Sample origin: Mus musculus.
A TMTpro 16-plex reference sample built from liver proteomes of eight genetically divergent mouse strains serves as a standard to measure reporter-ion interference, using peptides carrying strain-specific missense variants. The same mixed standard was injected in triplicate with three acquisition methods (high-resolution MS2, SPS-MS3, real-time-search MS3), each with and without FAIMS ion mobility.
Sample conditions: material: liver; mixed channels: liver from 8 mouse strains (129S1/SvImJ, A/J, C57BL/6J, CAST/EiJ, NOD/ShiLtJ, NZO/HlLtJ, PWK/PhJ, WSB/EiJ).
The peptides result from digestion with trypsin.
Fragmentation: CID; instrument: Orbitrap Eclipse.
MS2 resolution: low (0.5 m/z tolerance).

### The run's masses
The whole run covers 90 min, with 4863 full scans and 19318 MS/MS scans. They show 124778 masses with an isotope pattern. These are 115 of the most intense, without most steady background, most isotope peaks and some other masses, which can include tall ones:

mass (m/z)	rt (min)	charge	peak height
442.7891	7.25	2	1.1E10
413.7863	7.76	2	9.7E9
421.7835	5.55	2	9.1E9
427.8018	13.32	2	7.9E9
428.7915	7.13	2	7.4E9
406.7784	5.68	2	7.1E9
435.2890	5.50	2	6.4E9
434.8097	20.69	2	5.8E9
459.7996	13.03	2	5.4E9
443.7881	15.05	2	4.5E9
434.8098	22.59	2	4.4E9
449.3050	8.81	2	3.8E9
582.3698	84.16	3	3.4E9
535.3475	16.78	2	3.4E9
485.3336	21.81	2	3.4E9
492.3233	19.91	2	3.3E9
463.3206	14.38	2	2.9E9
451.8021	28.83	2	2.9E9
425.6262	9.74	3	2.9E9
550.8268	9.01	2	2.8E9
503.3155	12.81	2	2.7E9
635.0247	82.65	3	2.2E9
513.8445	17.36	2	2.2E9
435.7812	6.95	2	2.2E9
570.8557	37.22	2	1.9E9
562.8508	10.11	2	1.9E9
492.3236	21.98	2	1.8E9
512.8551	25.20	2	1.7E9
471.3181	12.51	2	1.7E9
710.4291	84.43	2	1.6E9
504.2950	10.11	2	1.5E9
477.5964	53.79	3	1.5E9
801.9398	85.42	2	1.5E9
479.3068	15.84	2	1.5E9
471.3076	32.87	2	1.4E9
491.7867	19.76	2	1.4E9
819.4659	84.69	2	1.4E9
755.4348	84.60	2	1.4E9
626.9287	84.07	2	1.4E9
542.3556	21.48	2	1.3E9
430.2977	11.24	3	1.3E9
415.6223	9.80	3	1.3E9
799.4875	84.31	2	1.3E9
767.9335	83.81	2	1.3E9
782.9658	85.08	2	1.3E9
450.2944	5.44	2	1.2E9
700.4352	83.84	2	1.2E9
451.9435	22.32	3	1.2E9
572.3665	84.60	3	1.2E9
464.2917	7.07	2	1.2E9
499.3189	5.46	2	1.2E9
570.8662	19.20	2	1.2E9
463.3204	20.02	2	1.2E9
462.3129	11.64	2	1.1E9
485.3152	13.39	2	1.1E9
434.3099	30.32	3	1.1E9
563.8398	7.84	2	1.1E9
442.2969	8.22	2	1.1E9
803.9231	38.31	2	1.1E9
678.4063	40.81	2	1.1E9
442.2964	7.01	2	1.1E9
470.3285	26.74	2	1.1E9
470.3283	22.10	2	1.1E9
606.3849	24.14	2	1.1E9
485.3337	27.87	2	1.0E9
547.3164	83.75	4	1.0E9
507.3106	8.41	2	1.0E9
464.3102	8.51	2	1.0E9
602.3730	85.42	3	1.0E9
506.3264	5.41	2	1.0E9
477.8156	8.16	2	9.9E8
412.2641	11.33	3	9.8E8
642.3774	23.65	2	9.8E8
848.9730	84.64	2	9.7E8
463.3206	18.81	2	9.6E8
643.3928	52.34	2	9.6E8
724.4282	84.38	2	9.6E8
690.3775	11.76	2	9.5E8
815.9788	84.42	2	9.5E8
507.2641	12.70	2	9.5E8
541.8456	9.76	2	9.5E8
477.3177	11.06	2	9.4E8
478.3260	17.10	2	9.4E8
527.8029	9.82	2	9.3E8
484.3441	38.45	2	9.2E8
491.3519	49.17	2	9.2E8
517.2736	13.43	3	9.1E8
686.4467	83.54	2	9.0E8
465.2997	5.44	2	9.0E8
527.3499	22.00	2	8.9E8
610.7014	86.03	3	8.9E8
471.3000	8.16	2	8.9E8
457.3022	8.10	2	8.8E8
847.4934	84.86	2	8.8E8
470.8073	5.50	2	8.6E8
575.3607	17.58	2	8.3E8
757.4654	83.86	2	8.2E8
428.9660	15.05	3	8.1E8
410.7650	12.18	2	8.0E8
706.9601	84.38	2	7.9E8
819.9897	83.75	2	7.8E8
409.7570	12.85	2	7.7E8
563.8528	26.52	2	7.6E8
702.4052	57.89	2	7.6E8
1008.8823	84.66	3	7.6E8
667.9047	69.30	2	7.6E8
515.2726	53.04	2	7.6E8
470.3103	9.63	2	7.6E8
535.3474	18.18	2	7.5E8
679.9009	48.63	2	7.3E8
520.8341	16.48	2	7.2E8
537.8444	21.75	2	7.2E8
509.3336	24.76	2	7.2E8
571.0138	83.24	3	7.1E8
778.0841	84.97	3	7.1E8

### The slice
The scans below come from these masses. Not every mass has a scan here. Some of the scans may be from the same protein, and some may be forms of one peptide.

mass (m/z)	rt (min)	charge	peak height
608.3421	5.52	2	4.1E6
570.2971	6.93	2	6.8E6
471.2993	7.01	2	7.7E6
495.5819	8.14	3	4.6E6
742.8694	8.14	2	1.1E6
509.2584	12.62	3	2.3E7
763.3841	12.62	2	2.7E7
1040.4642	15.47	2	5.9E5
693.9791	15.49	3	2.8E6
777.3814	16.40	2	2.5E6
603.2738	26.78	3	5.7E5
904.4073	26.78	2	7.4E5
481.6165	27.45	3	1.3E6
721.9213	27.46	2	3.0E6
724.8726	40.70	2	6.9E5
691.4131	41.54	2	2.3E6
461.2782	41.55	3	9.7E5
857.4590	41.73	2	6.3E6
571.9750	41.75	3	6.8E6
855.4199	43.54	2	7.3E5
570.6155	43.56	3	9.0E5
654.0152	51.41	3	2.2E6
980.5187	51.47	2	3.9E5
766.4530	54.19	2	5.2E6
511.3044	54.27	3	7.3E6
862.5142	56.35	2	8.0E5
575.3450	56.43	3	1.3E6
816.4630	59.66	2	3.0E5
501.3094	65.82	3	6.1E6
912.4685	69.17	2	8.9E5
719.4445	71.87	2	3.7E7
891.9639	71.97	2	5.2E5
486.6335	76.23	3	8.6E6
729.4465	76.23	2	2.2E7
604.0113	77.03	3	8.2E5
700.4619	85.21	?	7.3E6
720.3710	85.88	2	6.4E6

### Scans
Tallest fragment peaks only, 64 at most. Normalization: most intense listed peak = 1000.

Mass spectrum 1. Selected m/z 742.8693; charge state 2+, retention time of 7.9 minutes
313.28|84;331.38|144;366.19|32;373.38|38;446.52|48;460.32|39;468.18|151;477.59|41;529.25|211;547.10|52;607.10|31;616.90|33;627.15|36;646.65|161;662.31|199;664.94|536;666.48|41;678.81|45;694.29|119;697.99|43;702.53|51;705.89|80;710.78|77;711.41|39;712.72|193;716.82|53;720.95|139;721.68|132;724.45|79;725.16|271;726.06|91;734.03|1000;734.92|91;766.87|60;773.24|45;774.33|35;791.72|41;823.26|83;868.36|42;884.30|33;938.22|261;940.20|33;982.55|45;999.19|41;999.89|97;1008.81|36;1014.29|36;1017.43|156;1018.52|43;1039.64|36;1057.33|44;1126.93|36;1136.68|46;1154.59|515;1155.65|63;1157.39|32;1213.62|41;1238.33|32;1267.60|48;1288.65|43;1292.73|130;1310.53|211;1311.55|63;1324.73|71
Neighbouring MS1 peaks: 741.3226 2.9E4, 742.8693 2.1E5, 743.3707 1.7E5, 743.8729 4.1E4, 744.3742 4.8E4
Candidate: (+304.21)-YPEEDTDRR (99%)
Explained peaks:
p-H2O^2+: 734.03
b7: 1154.59
b5: 938.22
y4-H2O: 529.25
b8: 1310.53
y5: 662.31
y8: 1017.43
b1: 468.18
y2 or y5^2+: 331.38
b8-H2O: 1292.73
b3: 694.29
y2-H2O: 313.28
b4: 823.26
b8 isotope: 1311.55
b7 isotope: 1155.65
y6-H2O: 773.24
y8 isotope: 1018.52

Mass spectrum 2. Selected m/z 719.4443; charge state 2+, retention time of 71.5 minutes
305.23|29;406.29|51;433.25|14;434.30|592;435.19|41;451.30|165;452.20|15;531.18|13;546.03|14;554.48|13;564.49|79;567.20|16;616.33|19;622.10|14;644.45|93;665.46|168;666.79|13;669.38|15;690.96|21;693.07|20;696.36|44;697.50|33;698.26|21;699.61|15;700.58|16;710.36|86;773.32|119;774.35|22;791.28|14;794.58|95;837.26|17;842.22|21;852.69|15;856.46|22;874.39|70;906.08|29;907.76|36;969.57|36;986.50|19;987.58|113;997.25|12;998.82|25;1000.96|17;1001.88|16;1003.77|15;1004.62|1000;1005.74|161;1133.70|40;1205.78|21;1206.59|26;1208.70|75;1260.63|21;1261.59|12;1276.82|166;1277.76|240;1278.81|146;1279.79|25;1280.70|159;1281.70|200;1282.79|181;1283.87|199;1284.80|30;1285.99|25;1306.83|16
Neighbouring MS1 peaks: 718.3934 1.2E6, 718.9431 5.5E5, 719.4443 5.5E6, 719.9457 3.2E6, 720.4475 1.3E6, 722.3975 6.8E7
Candidate: (+304.21)-EPLETLK(+304.21) (98%)
Explained peaks:
y6: 1004.62
b1: 434.30
y3: 665.46
y1: 451.30
y6 isotope: 1005.74
b4: 773.32
b6: 987.58
y4: 794.58
b3: 644.45
p-H2O^2+: 710.36
y2: 564.49
b5: 874.39
a1: 406.29
b1 isotope: 435.19
b6-H2O: 969.57
b4 isotope: 774.35
b5-H2O: 856.46
y1 isotope: 452.20

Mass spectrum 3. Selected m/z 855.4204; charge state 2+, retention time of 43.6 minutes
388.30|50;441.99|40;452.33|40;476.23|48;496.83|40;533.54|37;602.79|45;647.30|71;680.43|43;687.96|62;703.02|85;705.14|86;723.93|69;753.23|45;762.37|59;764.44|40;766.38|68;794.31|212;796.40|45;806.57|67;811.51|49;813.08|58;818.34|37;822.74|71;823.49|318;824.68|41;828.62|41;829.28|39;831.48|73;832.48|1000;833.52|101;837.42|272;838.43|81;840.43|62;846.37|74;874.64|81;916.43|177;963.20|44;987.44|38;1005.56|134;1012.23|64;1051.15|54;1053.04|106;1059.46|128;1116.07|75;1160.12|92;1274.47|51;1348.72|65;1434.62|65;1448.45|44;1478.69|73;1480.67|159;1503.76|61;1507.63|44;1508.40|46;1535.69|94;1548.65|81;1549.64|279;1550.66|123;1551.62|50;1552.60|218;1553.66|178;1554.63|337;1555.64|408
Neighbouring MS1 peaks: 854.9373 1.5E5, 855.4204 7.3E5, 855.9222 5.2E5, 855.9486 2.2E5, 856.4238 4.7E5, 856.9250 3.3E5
Candidate: (+304.21)-GGGGNFGPGPGS(+27.99)NFR (85%)
Explained peaks:
a7: 823.49
b6: 794.31
y9: 916.43
b9: 1005.56
b14: 1535.69
y6: 705.14
p-H2O^2+: 846.37
b5: 647.30
a6: 766.38
y14: 1348.72
y7: 762.37
b3: 476.23
b9-H2O: 987.44

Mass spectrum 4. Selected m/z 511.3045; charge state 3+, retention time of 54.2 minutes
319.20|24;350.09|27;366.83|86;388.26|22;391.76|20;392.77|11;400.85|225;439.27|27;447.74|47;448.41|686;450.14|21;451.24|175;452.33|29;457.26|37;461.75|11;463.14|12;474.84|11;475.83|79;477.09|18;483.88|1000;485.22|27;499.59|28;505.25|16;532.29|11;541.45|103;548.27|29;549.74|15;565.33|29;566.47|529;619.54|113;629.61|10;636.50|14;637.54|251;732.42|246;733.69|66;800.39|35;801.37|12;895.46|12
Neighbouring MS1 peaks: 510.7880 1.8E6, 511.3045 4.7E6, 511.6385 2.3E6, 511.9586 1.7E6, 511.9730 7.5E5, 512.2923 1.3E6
Candidate: (+304.21)-TGGVLYADK(+304.21) (99%)
Explained peaks:
b7^2+: 483.88
b6^2+: 448.41
y2: 566.47
y3: 637.54
b5: 732.42
y4^2+: 400.85
y1: 451.24
b4: 619.54
b8^2+: 541.45
b5^2+: 366.83
y5^2+: 457.26
y4: 800.39
y1 isotope: 452.33
b6-H2O^2+: 439.27
y3^2+: 319.20
y4 isotope: 801.37

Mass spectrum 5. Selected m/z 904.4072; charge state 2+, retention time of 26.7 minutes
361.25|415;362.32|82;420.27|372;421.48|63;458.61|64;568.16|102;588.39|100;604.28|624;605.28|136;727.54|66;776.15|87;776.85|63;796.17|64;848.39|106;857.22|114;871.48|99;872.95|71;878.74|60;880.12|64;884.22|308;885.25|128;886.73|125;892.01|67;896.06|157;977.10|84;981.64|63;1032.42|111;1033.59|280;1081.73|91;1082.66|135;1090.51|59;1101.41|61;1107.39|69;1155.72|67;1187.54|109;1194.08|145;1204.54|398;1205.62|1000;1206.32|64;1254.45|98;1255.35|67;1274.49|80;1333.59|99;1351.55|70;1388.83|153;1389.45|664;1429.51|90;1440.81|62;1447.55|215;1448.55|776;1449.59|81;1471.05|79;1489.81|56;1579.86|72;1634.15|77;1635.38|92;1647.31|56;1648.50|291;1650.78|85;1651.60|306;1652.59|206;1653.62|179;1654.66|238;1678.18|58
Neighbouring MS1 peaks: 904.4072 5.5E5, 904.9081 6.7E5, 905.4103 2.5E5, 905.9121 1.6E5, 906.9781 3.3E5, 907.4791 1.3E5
Candidate: (+304.21)-DGSYSAFGDQN(+0.98)GER (90%); (+304.21)-DGSYSAFGDQ(+0.98)NGER (5%)
The site of the modification is ambiguous.
Explained peaks (top candidate):
y5: 604.28
y3: 361.25
b9: 1204.54
b1: 420.27
b11: 1447.55
y5 isotope: 605.28
b7: 1032.42
b11-H2O: 1429.51
y7: 776.15
y3 isotope: 362.32
b4: 727.54

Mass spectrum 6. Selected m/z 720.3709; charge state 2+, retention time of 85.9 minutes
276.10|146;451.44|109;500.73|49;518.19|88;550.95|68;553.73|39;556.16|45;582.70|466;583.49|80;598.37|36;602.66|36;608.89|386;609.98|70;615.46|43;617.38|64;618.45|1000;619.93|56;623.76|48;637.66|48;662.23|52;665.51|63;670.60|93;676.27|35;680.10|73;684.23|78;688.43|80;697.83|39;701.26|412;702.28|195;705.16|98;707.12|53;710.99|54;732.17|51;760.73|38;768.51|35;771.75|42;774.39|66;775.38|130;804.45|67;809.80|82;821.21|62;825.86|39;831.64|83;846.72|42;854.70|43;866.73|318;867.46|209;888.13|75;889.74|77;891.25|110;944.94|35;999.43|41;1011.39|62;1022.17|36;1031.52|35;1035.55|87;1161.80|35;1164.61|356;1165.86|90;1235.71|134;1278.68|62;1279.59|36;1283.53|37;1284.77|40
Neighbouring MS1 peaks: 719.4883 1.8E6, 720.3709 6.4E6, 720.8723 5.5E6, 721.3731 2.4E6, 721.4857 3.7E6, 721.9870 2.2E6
Candidate: (+304.21)-LMMNQLEAW (90%)
Explained peaks:
b7: 1164.61
y2: 276.10
b8: 1235.71
y7: 891.25
y4: 518.19
b6: 1035.55

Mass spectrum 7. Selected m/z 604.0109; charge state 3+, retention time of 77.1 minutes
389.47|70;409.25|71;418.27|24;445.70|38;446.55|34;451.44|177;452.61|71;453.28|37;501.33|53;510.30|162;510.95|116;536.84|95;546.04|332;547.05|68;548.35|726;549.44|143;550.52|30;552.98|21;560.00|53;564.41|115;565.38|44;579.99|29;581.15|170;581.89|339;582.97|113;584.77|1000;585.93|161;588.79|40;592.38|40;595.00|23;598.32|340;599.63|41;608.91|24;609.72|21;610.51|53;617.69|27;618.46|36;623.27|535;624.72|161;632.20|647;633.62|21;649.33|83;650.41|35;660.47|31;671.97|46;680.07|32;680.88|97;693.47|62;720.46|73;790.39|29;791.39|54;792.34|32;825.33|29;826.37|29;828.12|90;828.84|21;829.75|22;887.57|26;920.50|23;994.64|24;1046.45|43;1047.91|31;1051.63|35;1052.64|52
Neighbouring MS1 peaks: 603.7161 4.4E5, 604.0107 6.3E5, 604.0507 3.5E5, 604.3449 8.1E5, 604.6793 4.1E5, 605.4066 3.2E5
Candidate: (+304.21)-FGMHLQ(+0.98)AATPK(+304.21) (98%)
Explained peaks:
y2: 548.35
b9^2+: 632.20
p-H2O^3+: 598.32
b7^2+: 546.04
y1: 451.44
b8^2+: 581.15
b6^2+: 510.30
y2 isotope: 549.44
b7-H2O^2+: 536.84
y3: 649.33
y4: 720.46
y1 isotope: 452.61
y5: 791.39
y3 isotope: 650.41
y5 isotope: 792.34
y6: 920.50

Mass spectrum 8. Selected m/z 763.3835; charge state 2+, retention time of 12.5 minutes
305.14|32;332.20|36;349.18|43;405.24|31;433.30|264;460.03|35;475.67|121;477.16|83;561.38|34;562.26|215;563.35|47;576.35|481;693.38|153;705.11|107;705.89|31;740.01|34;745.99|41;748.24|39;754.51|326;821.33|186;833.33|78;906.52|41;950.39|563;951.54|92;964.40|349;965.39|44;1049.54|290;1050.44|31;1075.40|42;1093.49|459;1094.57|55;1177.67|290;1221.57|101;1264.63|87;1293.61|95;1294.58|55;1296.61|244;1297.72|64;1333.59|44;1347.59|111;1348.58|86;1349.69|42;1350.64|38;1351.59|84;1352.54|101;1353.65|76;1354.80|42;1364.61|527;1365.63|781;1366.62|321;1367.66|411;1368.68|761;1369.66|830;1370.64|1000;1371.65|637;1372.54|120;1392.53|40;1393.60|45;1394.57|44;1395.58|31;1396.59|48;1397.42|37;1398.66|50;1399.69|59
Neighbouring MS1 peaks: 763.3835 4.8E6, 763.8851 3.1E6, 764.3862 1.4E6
Candidate: (+304.21)-QEMQEVQSSR (99%)
Explained peaks:
b5: 950.39
y5: 576.35
y9: 1093.49
y8: 964.40
p-H2O^2+: 754.51
b6: 1049.54
b7: 1177.67
b1: 433.30
b2: 562.26
b4: 821.33
b3: 693.38
b5 isotope: 951.54
b8: 1264.63
b9: 1351.59
y4: 477.16
y7: 833.33
y9 isotope: 1094.57
b2 isotope: 563.35
b9-H2O: 1333.59
y8 isotope: 965.39
y3: 349.18
y9-H2O: 1075.40
y3-NH3: 332.20
b6 isotope: 1050.44
a1: 405.24

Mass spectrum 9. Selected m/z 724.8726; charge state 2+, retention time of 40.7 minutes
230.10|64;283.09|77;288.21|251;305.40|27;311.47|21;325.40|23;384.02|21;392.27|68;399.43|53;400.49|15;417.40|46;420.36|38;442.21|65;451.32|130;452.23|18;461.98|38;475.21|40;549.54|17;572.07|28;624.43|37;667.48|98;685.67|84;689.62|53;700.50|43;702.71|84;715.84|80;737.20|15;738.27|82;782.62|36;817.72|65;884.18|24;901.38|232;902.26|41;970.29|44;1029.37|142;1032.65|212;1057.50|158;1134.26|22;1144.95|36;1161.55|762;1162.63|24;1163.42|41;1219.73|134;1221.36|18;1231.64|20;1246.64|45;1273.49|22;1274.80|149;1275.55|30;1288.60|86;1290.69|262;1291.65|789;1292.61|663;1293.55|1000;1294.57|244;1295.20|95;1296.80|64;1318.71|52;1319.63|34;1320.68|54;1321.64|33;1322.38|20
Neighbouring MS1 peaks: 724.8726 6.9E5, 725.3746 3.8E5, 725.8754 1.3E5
Candidate: (+304.21)-SSSTAYMELR (60%); (+304.21)-SSSATYMELR (40%)
The evidence is split between these peptides.
Explained peaks (top candidate):
b8: 1161.55
y2: 288.21
b6: 901.38
b7: 1032.65
y9: 1057.50
b9: 1274.80
a2: 451.32
b4: 667.48
b5: 738.27
p-H2O^2+: 715.84
b1: 392.27
y7^2+: 442.21
y3: 417.40
a9: 1246.64
b6 isotope: 902.26
b8 isotope: 1162.63

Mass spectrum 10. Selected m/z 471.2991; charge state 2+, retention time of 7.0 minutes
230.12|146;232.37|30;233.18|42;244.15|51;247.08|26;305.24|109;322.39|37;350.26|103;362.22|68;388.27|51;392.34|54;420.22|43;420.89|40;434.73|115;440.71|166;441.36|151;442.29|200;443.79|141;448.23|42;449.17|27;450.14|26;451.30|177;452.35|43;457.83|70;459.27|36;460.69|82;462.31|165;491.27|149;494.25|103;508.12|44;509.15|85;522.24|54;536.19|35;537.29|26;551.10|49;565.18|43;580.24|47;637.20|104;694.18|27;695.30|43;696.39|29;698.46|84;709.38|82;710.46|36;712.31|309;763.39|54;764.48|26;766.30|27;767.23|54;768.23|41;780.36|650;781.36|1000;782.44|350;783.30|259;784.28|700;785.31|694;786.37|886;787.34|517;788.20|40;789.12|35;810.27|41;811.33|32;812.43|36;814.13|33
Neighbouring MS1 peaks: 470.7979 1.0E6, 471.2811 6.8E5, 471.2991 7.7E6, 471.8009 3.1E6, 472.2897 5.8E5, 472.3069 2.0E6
Candidate: no reliable match

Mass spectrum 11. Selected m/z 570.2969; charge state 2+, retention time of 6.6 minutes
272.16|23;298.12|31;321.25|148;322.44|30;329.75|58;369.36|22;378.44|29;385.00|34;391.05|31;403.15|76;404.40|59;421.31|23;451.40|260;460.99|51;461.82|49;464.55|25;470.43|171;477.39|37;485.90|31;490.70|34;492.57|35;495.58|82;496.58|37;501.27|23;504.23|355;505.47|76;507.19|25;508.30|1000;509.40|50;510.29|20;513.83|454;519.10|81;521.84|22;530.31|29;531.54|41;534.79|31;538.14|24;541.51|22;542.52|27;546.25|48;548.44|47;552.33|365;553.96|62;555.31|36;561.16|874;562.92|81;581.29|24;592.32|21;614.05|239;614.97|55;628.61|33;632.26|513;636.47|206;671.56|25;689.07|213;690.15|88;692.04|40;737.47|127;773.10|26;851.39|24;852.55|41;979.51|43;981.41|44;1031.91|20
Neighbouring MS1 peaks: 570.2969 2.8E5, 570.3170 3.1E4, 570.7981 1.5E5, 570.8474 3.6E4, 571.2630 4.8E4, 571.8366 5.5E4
Candidate: (+42.01)-ASSDTQGK(+304.21) (99%)
Explained peaks:
y2: 508.30
p-H2O^2+: 561.16
b6: 632.26
y7^2+: 513.83
b5: 504.23
y1: 451.40
y3: 636.47
y6^2+: 470.43
y4: 737.47
b4: 403.15
y2 isotope: 509.40
y5: 852.55

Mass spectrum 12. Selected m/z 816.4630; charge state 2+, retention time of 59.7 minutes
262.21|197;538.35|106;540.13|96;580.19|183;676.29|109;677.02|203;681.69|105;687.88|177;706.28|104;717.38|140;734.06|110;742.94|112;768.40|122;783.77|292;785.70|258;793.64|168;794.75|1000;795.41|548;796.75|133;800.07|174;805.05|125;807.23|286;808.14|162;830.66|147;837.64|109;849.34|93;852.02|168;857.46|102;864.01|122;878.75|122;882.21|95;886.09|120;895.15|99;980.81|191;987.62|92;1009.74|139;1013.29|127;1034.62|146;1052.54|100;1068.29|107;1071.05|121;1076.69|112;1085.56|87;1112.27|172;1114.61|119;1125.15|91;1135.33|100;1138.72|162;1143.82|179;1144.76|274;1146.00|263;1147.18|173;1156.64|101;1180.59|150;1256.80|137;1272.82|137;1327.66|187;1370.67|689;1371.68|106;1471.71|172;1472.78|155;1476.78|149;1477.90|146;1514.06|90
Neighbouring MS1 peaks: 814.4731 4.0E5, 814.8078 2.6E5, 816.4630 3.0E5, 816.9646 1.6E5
Candidate: (+304.21)-FQHGVIVAVDSR (95%)
Explained peaks:
b10: 1370.67
y2: 262.21
b2: 580.19
b8-H2O: 1138.72
y11: 1180.59
b3: 717.38
b10 isotope: 1371.68
b8: 1156.64
y10: 1052.54
b7: 1085.56

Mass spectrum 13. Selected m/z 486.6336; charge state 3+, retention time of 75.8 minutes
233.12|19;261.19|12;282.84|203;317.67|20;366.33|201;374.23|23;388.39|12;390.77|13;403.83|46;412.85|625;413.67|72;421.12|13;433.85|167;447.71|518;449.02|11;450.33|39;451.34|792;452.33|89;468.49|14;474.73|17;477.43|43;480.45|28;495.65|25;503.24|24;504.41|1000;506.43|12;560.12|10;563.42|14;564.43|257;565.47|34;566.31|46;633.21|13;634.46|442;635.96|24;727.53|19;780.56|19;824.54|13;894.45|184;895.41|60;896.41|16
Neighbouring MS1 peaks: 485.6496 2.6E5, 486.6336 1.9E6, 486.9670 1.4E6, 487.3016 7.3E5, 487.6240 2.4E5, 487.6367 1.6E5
Candidate: (+304.21)-SIEPYLK(+304.21) (90%)
Explained peaks:
b6^2+: 504.41
y1: 451.34
y4^2+: 412.85
b5^2+: 447.71
b3: 634.46
y2: 564.43
y2^2+: 282.84
b4^2+: 366.33
b5: 894.45
y1 isotope: 452.33
b5 isotope: 895.41
y4-H2O^2+: 403.83
y2 isotope: 565.47

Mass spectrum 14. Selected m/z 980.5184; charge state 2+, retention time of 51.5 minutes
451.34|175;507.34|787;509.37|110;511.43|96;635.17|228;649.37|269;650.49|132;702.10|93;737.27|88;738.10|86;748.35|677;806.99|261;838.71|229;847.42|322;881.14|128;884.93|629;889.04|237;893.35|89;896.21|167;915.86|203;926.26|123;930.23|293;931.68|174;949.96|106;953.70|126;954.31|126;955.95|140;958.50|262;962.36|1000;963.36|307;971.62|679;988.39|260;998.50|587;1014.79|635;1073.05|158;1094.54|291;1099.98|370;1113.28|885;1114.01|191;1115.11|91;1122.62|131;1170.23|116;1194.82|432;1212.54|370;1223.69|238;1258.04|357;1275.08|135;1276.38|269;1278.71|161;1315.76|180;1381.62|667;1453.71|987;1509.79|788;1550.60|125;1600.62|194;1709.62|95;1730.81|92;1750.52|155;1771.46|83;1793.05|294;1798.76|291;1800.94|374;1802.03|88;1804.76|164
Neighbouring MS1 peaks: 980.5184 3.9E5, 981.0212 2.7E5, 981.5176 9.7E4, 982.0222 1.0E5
Candidate: (+304.21)-SDGALVDCGTSAQK(+304.21) (99%)
Explained peaks:
b7: 962.36
y12: 1453.71
b13: 1509.79
b2: 507.34
p-H2O^2+: 971.62
b5: 748.35
b12: 1381.62
y7: 998.50
y9: 1212.54
b6: 847.42
b7 isotope: 963.36
a9: 1094.54
b4: 635.17
y1: 451.34
b9: 1122.62
y4: 737.27

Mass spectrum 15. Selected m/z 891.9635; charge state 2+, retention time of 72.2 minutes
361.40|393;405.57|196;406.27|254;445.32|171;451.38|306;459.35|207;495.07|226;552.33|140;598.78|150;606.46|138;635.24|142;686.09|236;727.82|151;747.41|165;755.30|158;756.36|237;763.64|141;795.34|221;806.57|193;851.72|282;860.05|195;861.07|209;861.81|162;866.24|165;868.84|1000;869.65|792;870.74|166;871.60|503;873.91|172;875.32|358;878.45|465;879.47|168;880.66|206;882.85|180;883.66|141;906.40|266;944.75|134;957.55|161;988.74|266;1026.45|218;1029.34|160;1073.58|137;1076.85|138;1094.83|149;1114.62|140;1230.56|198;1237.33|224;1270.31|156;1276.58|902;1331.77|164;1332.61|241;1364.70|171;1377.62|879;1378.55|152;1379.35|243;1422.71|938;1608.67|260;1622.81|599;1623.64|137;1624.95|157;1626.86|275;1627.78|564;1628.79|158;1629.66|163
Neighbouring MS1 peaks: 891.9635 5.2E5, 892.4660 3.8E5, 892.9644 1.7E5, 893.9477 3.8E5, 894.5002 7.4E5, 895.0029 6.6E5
Candidate: (+304.21)-TTPS(+27.99)VVAFTADGER (35%)
Explained peaks:
b11: 1422.71
y12: 1276.58
y13: 1377.62
b13: 1608.67
b1: 406.27
y7: 795.34
p-H2O^2+: 882.85
y8: 866.24
y13 isotope: 1378.55

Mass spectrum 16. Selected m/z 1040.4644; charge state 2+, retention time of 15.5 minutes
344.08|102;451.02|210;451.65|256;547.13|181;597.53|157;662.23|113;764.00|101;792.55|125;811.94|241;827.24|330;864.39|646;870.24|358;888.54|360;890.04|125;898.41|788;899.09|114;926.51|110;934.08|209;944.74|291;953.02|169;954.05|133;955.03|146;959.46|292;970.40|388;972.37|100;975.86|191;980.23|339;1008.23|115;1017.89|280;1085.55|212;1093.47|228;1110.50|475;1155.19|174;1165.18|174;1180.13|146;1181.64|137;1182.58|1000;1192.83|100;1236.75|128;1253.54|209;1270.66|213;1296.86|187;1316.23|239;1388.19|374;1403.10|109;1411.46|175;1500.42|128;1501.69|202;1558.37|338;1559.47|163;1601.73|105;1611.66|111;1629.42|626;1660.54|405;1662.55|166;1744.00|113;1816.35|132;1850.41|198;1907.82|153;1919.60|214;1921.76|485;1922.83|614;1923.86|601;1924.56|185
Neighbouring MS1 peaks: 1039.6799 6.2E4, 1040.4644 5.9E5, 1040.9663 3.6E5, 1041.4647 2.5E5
Candidate: (+304.21)-DC(+57.02)SC(+57.02)APDC(+57.02)C(+57.02)QAK(+304.21) (99%)
Explained peaks:
y7: 1182.58
b5: 898.41
b11: 1629.42
b7: 1110.50
y11: 1660.54
y5: 970.40
b10: 1558.37
b4: 827.24
b8: 1270.66
y6: 1085.55
y8: 1253.54
b10 isotope: 1559.47
y10: 1500.42
y4-H2O: 792.55
b11-H2O: 1611.66

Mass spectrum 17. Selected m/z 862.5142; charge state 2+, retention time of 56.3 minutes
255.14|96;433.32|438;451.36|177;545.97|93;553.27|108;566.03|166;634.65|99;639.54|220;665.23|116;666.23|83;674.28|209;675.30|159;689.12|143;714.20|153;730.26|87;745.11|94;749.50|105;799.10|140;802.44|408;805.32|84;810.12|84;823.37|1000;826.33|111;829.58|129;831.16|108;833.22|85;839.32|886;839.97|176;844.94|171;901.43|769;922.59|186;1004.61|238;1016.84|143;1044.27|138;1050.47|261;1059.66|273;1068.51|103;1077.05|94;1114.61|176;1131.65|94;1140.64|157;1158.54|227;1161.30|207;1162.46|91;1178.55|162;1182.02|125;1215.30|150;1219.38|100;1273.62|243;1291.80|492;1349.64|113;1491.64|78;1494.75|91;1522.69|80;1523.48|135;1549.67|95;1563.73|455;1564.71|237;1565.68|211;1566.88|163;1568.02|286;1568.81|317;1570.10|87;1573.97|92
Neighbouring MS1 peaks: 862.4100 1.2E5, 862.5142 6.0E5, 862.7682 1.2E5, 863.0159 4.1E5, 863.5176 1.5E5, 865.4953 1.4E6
Candidate: (+304.21)-QLQQVGTVS(+27.99)K(+304.21) (90%)
Explained peaks:
y5: 823.37
b5: 901.43
y9: 1291.80
b1 or y1-H2O: 433.32
b4: 802.44
b7: 1059.66
y7: 1050.47
b9: 1273.62
b8: 1158.54
b3: 674.28
y6: 922.59
y1: 451.36
y2: 566.03
y8: 1178.55
b8-H2O: 1140.64
y3: 665.23
y5-H2O: 805.32

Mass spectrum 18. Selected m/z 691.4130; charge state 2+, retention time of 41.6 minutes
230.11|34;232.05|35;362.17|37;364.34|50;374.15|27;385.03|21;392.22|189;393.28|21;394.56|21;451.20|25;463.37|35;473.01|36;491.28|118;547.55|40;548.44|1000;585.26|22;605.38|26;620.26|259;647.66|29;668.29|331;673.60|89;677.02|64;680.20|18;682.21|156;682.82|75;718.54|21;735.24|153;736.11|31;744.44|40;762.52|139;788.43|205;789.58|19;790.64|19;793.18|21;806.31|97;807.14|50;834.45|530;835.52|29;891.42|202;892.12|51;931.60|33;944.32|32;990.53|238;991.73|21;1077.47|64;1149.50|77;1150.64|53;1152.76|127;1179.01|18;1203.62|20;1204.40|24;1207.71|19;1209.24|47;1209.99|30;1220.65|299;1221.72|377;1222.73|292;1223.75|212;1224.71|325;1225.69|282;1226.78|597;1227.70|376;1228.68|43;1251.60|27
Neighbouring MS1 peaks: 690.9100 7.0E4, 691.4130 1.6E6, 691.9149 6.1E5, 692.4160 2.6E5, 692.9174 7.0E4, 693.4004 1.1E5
Candidate: (+304.21)-SVES(+27.99)VPK(+304.21) (90%)
Explained peaks:
y2: 548.44
b5: 834.45
b3: 620.26
y6: 990.53
y5: 891.42
b1: 392.22
p-H2O^2+: 682.21
b4: 735.24
y4: 762.52
b2: 491.28
a1: 364.34
y4-H2O: 744.44
a2: 463.37
b6: 931.60
b4 isotope: 736.11
b5 isotope: 835.52
y1: 451.20
b1 isotope: 393.28
y6 isotope: 991.73

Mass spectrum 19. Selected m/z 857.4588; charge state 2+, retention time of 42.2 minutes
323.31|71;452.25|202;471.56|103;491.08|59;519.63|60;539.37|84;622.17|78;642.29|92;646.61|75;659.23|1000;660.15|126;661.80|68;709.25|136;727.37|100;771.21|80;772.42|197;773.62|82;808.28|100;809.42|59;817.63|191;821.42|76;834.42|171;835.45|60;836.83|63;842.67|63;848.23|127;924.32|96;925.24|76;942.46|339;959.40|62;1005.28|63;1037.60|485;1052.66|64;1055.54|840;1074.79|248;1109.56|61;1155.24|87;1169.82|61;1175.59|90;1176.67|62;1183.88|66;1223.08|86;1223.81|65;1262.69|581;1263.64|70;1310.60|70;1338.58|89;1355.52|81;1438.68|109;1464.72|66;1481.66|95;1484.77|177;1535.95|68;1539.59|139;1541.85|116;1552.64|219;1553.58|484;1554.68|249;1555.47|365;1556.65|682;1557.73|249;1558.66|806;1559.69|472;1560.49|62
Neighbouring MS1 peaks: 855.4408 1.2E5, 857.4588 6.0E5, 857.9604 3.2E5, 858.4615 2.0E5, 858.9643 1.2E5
Candidate: (+304.21)-FSTSQSLPASQTR (99%)
Explained peaks:
y6: 659.23
b7: 1055.54
y12: 1262.69
b7-H2O: 1037.60
b6: 942.46
b1: 452.25
y7: 772.42
b4-H2O: 709.25
p-H2O^2+: 848.23
y6 isotope: 660.15
b11: 1438.68
b4: 727.37
y6-NH3: 642.29
y11: 1175.59
b2: 539.37
y12 isotope: 1263.64
b10: 1310.60
b9: 1223.81
y11 isotope: 1176.67
y4: 491.08

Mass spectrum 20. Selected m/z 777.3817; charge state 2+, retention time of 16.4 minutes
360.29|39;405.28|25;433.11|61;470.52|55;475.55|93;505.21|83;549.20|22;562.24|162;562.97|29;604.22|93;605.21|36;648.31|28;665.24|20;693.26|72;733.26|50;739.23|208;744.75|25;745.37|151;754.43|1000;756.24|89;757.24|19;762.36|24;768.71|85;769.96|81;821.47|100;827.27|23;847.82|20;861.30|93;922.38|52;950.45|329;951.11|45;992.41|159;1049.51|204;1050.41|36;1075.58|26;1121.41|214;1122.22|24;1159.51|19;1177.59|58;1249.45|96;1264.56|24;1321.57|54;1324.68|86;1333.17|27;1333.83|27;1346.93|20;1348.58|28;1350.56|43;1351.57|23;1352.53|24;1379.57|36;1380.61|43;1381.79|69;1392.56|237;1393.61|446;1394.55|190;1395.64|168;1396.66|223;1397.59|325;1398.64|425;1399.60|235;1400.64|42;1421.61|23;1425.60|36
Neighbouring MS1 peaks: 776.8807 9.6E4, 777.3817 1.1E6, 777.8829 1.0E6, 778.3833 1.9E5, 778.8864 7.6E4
Relative to scan 8, this peptide measures about 28.00 Da heavier. Recurring here: scan 8's b1, b2, b3, b4, b5, b6, b7 and b8. Moved by the same mass: scan 8's b9 to 1379.57, y4 to 505.21, y5 to 604.22, y7 to 861.30, y8 to 992.41.
Candidate: (+304.21)-QEMQEVQSS(+27.99)R (75%); (+304.21)-QEMQEVQS(+27.99)SR (10%)
The site of the modification is ambiguous.
Explained peaks (top candidate):
b5: 950.45
y9: 1121.41
b6: 1049.51
b2: 562.24
y8: 992.41
b4: 821.47
y7: 861.30
y5: 604.22
y4: 505.21
b3: 693.26
b1: 433.11
b7: 1177.59
a5: 922.38
y6: 733.26
b6 isotope: 1050.41
b9: 1379.57
y5 isotope: 605.21
a1: 405.28
b8: 1264.56
y9 isotope: 1122.22
a3: 665.24
b7-H2O: 1159.51

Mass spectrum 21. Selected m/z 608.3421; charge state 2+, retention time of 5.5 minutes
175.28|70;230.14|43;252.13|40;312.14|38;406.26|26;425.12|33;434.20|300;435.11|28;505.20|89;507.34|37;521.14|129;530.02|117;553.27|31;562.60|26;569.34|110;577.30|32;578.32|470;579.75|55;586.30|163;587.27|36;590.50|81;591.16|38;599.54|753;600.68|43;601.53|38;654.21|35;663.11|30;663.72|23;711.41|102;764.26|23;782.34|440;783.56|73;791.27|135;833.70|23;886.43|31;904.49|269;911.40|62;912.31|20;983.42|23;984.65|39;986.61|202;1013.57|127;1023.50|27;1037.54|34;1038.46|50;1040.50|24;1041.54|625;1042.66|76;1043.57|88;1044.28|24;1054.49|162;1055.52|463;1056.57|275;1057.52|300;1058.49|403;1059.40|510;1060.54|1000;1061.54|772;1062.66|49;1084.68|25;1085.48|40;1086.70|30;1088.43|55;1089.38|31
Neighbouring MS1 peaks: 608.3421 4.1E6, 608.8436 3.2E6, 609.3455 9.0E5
Candidate: (+304.21)-EAGTQLHR (99%)
Explained peaks:
p-H2O^2+: 599.54
b7: 1041.54
y7: 782.34
b1: 434.20
b6: 904.49
b5: 791.27
b7^2+: 521.14
a7: 1013.57
y6: 711.41
b2: 505.20
b7 isotope: 1042.66
y2: 312.14
y3: 425.12
y4: 553.27
b6-H2O: 886.43
b1 isotope: 435.11
b7-H2O: 1023.50
a1: 406.26

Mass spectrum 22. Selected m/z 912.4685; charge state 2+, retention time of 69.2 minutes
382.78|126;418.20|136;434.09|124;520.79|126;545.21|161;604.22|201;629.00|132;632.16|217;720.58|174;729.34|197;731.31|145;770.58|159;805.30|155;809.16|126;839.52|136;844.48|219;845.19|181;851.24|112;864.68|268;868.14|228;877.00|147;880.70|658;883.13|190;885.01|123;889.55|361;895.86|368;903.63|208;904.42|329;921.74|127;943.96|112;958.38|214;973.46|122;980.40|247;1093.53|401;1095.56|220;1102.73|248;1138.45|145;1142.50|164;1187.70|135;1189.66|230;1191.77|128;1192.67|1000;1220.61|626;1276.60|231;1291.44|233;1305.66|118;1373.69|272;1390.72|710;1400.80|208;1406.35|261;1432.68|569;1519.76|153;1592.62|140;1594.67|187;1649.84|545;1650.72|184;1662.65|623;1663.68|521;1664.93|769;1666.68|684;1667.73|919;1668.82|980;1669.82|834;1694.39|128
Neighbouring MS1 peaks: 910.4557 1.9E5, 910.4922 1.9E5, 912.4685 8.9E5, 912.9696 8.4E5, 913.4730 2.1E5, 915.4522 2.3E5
Candidate: (+304.21)-ENSSEELVSQLER (99%)
Explained peaks:
b8: 1192.67
y12: 1390.72
b12: 1649.84
b7: 1093.53
p-NH3^2+: 904.42
y12-NH3: 1373.69
y9: 1102.73
b6: 980.40
y11: 1276.60
y10: 1189.66
y7: 844.48
p-H2O^2+: 903.63
b12 isotope: 1650.72
y4: 545.21
y6: 731.31
y8: 973.46

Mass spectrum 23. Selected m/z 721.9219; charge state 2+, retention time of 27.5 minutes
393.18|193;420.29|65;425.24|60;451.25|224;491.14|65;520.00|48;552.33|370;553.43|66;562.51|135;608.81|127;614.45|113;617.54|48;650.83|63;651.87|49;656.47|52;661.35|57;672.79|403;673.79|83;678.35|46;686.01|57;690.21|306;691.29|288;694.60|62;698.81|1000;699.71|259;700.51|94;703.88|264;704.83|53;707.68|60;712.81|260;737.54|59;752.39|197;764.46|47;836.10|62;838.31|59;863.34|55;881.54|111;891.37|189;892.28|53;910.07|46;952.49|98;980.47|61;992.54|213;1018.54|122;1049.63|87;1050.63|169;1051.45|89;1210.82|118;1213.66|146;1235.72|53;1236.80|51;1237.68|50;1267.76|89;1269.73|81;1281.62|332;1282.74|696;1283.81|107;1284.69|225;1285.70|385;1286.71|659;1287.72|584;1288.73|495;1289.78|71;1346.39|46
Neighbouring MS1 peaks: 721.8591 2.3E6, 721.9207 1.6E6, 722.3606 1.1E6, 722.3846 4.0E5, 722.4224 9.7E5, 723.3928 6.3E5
Candidate: (+304.21)-S(+27.99)AAETVTK(+304.21) (90%)
Explained peaks:
y2: 552.33
p-H2O^2+: 712.81
y1: 451.25
b7: 992.54
y4: 752.39
b6: 891.37
y5: 881.54
y6: 952.49
y2 isotope: 553.43
b2: 491.14
b1: 420.29
b6 isotope: 892.28

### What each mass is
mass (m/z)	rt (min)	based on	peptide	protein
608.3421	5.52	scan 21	(+304.21)-EAGTQLHR	Pipox
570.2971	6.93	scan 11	(+42.01)-ASSDTQGK(+304.21)	Kmo
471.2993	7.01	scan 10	unlabelled	-
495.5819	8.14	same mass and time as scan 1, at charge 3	(+304.21)-YPEEDTDRR	Khk
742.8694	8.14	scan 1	(+304.21)-YPEEDTDRR	Khk
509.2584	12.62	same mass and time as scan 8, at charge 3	(+304.21)-QEMQEVQSSR	Hnrnpa2b1
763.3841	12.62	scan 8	(+304.21)-QEMQEVQSSR	Hnrnpa2b1
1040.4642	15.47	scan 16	(+304.21)-DC(+57.02)SC(+57.02)APDC(+57.02)C(+57.02)QAK(+304.21)	Agxt2
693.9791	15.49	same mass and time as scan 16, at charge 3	(+304.21)-DC(+57.02)SC(+57.02)APDC(+57.02)C(+57.02)QAK(+304.21)	Agxt2
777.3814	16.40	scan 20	(+304.21)-QEMQEVQSS(+27.99)R (site uncertain)	Hnrnpa2b1
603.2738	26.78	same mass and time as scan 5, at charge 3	(+304.21)-DGSYSAFGDQN(+0.98)GER (site uncertain)	Mug1 (or a close relative)
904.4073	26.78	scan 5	(+304.21)-DGSYSAFGDQN(+0.98)GER (site uncertain)	Mug1 (or a close relative)
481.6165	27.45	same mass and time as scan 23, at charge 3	(+304.21)-S(+27.99)AAETVTK(+304.21)	Hspe1
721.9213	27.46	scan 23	(+304.21)-S(+27.99)AAETVTK(+304.21)	Hspe1
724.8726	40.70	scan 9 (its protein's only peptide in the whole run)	(+304.21)-SSSTAYMELR (uncertain)	Immmunoglobulin heavy chain variable region (U5JE79), if the peptide is right (rests on one peptide)
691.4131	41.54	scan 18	(+304.21)-SVES(+27.99)VPK(+304.21)	Adh5
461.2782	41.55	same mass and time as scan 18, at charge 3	(+304.21)-SVES(+27.99)VPK(+304.21)	Adh5
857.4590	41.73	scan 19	(+304.21)-FSTSQSLPASQTR	Mug1
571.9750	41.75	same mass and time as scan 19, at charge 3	(+304.21)-FSTSQSLPASQTR	Mug1
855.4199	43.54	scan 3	(+304.21)-GGGGNFGPGPGS(+27.99)NFR	Hnrnpa2b1
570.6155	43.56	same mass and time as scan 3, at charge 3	(+304.21)-GGGGNFGPGPGS(+27.99)NFR	Hnrnpa2b1
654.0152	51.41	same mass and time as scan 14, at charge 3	(+304.21)-SDGALVDCGTSAQK(+304.21)	Spr
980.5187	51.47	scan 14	(+304.21)-SDGALVDCGTSAQK(+304.21)	Spr
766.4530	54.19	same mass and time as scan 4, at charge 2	(+304.21)-TGGVLYADK(+304.21)	Pipox
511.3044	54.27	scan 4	(+304.21)-TGGVLYADK(+304.21)	Pipox
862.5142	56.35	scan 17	(+304.21)-QLQQVGTVS(+27.99)K(+304.21)	Mtarc2
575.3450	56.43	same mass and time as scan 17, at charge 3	(+304.21)-QLQQVGTVS(+27.99)K(+304.21)	Mtarc2
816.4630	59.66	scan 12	(+304.21)-FQHGVIVAVDSR	Psmb8
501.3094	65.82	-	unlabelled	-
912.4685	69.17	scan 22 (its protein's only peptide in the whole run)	(+304.21)-ENSSEELVSQLER	Abcc6 (rests on one peptide)
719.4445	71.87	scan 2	(+304.21)-EPLETLK(+304.21)	Mtarc2 (or a close relative)
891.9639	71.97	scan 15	(+304.21)-TTPS(+27.99)VVAFTADGER (only a guess)	Hspa9, if the peptide is right
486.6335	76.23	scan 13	(+304.21)-SIEPYLK(+304.21)	Sdhb
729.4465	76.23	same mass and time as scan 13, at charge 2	(+304.21)-SIEPYLK(+304.21)	Sdhb
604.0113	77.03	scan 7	(+304.21)-FGMHLQ(+0.98)AATPK(+304.21)	Otc
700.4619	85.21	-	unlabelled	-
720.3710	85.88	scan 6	(+304.21)-LMMNQLEAW	Slc25a15

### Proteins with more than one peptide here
- Scans 2 and 17: 2 peptides of Mitochondrial amidoxime reducing component 2 (Mtarc2, Q922Q1). These scans cover residues 50-59 and 290-296 of its 338 residues. 1 of the peptides could also come from a close relative.
- Scans 3, 8 and 20: 2 peptides of Heterogeneous nuclear ribonucleoproteins A2/B1 (Hnrnpa2b1, O88569). These scans cover residues 191-200 and 214-228 of its 353 residues.
- Scans 4 and 21: 2 peptides of Peroxisomal sarcosine oxidase (Pipox, Q9D826). These scans cover residues 81-88 and 145-153 of its 390 residues.
- Scans 5 and 19: 2 peptides of Murinoglobulin-1 (Mug1, P28665). These scans cover residues 564-576 and 1024-1037 of its 1476 residues. 1 of the peptides could also come from a close relative.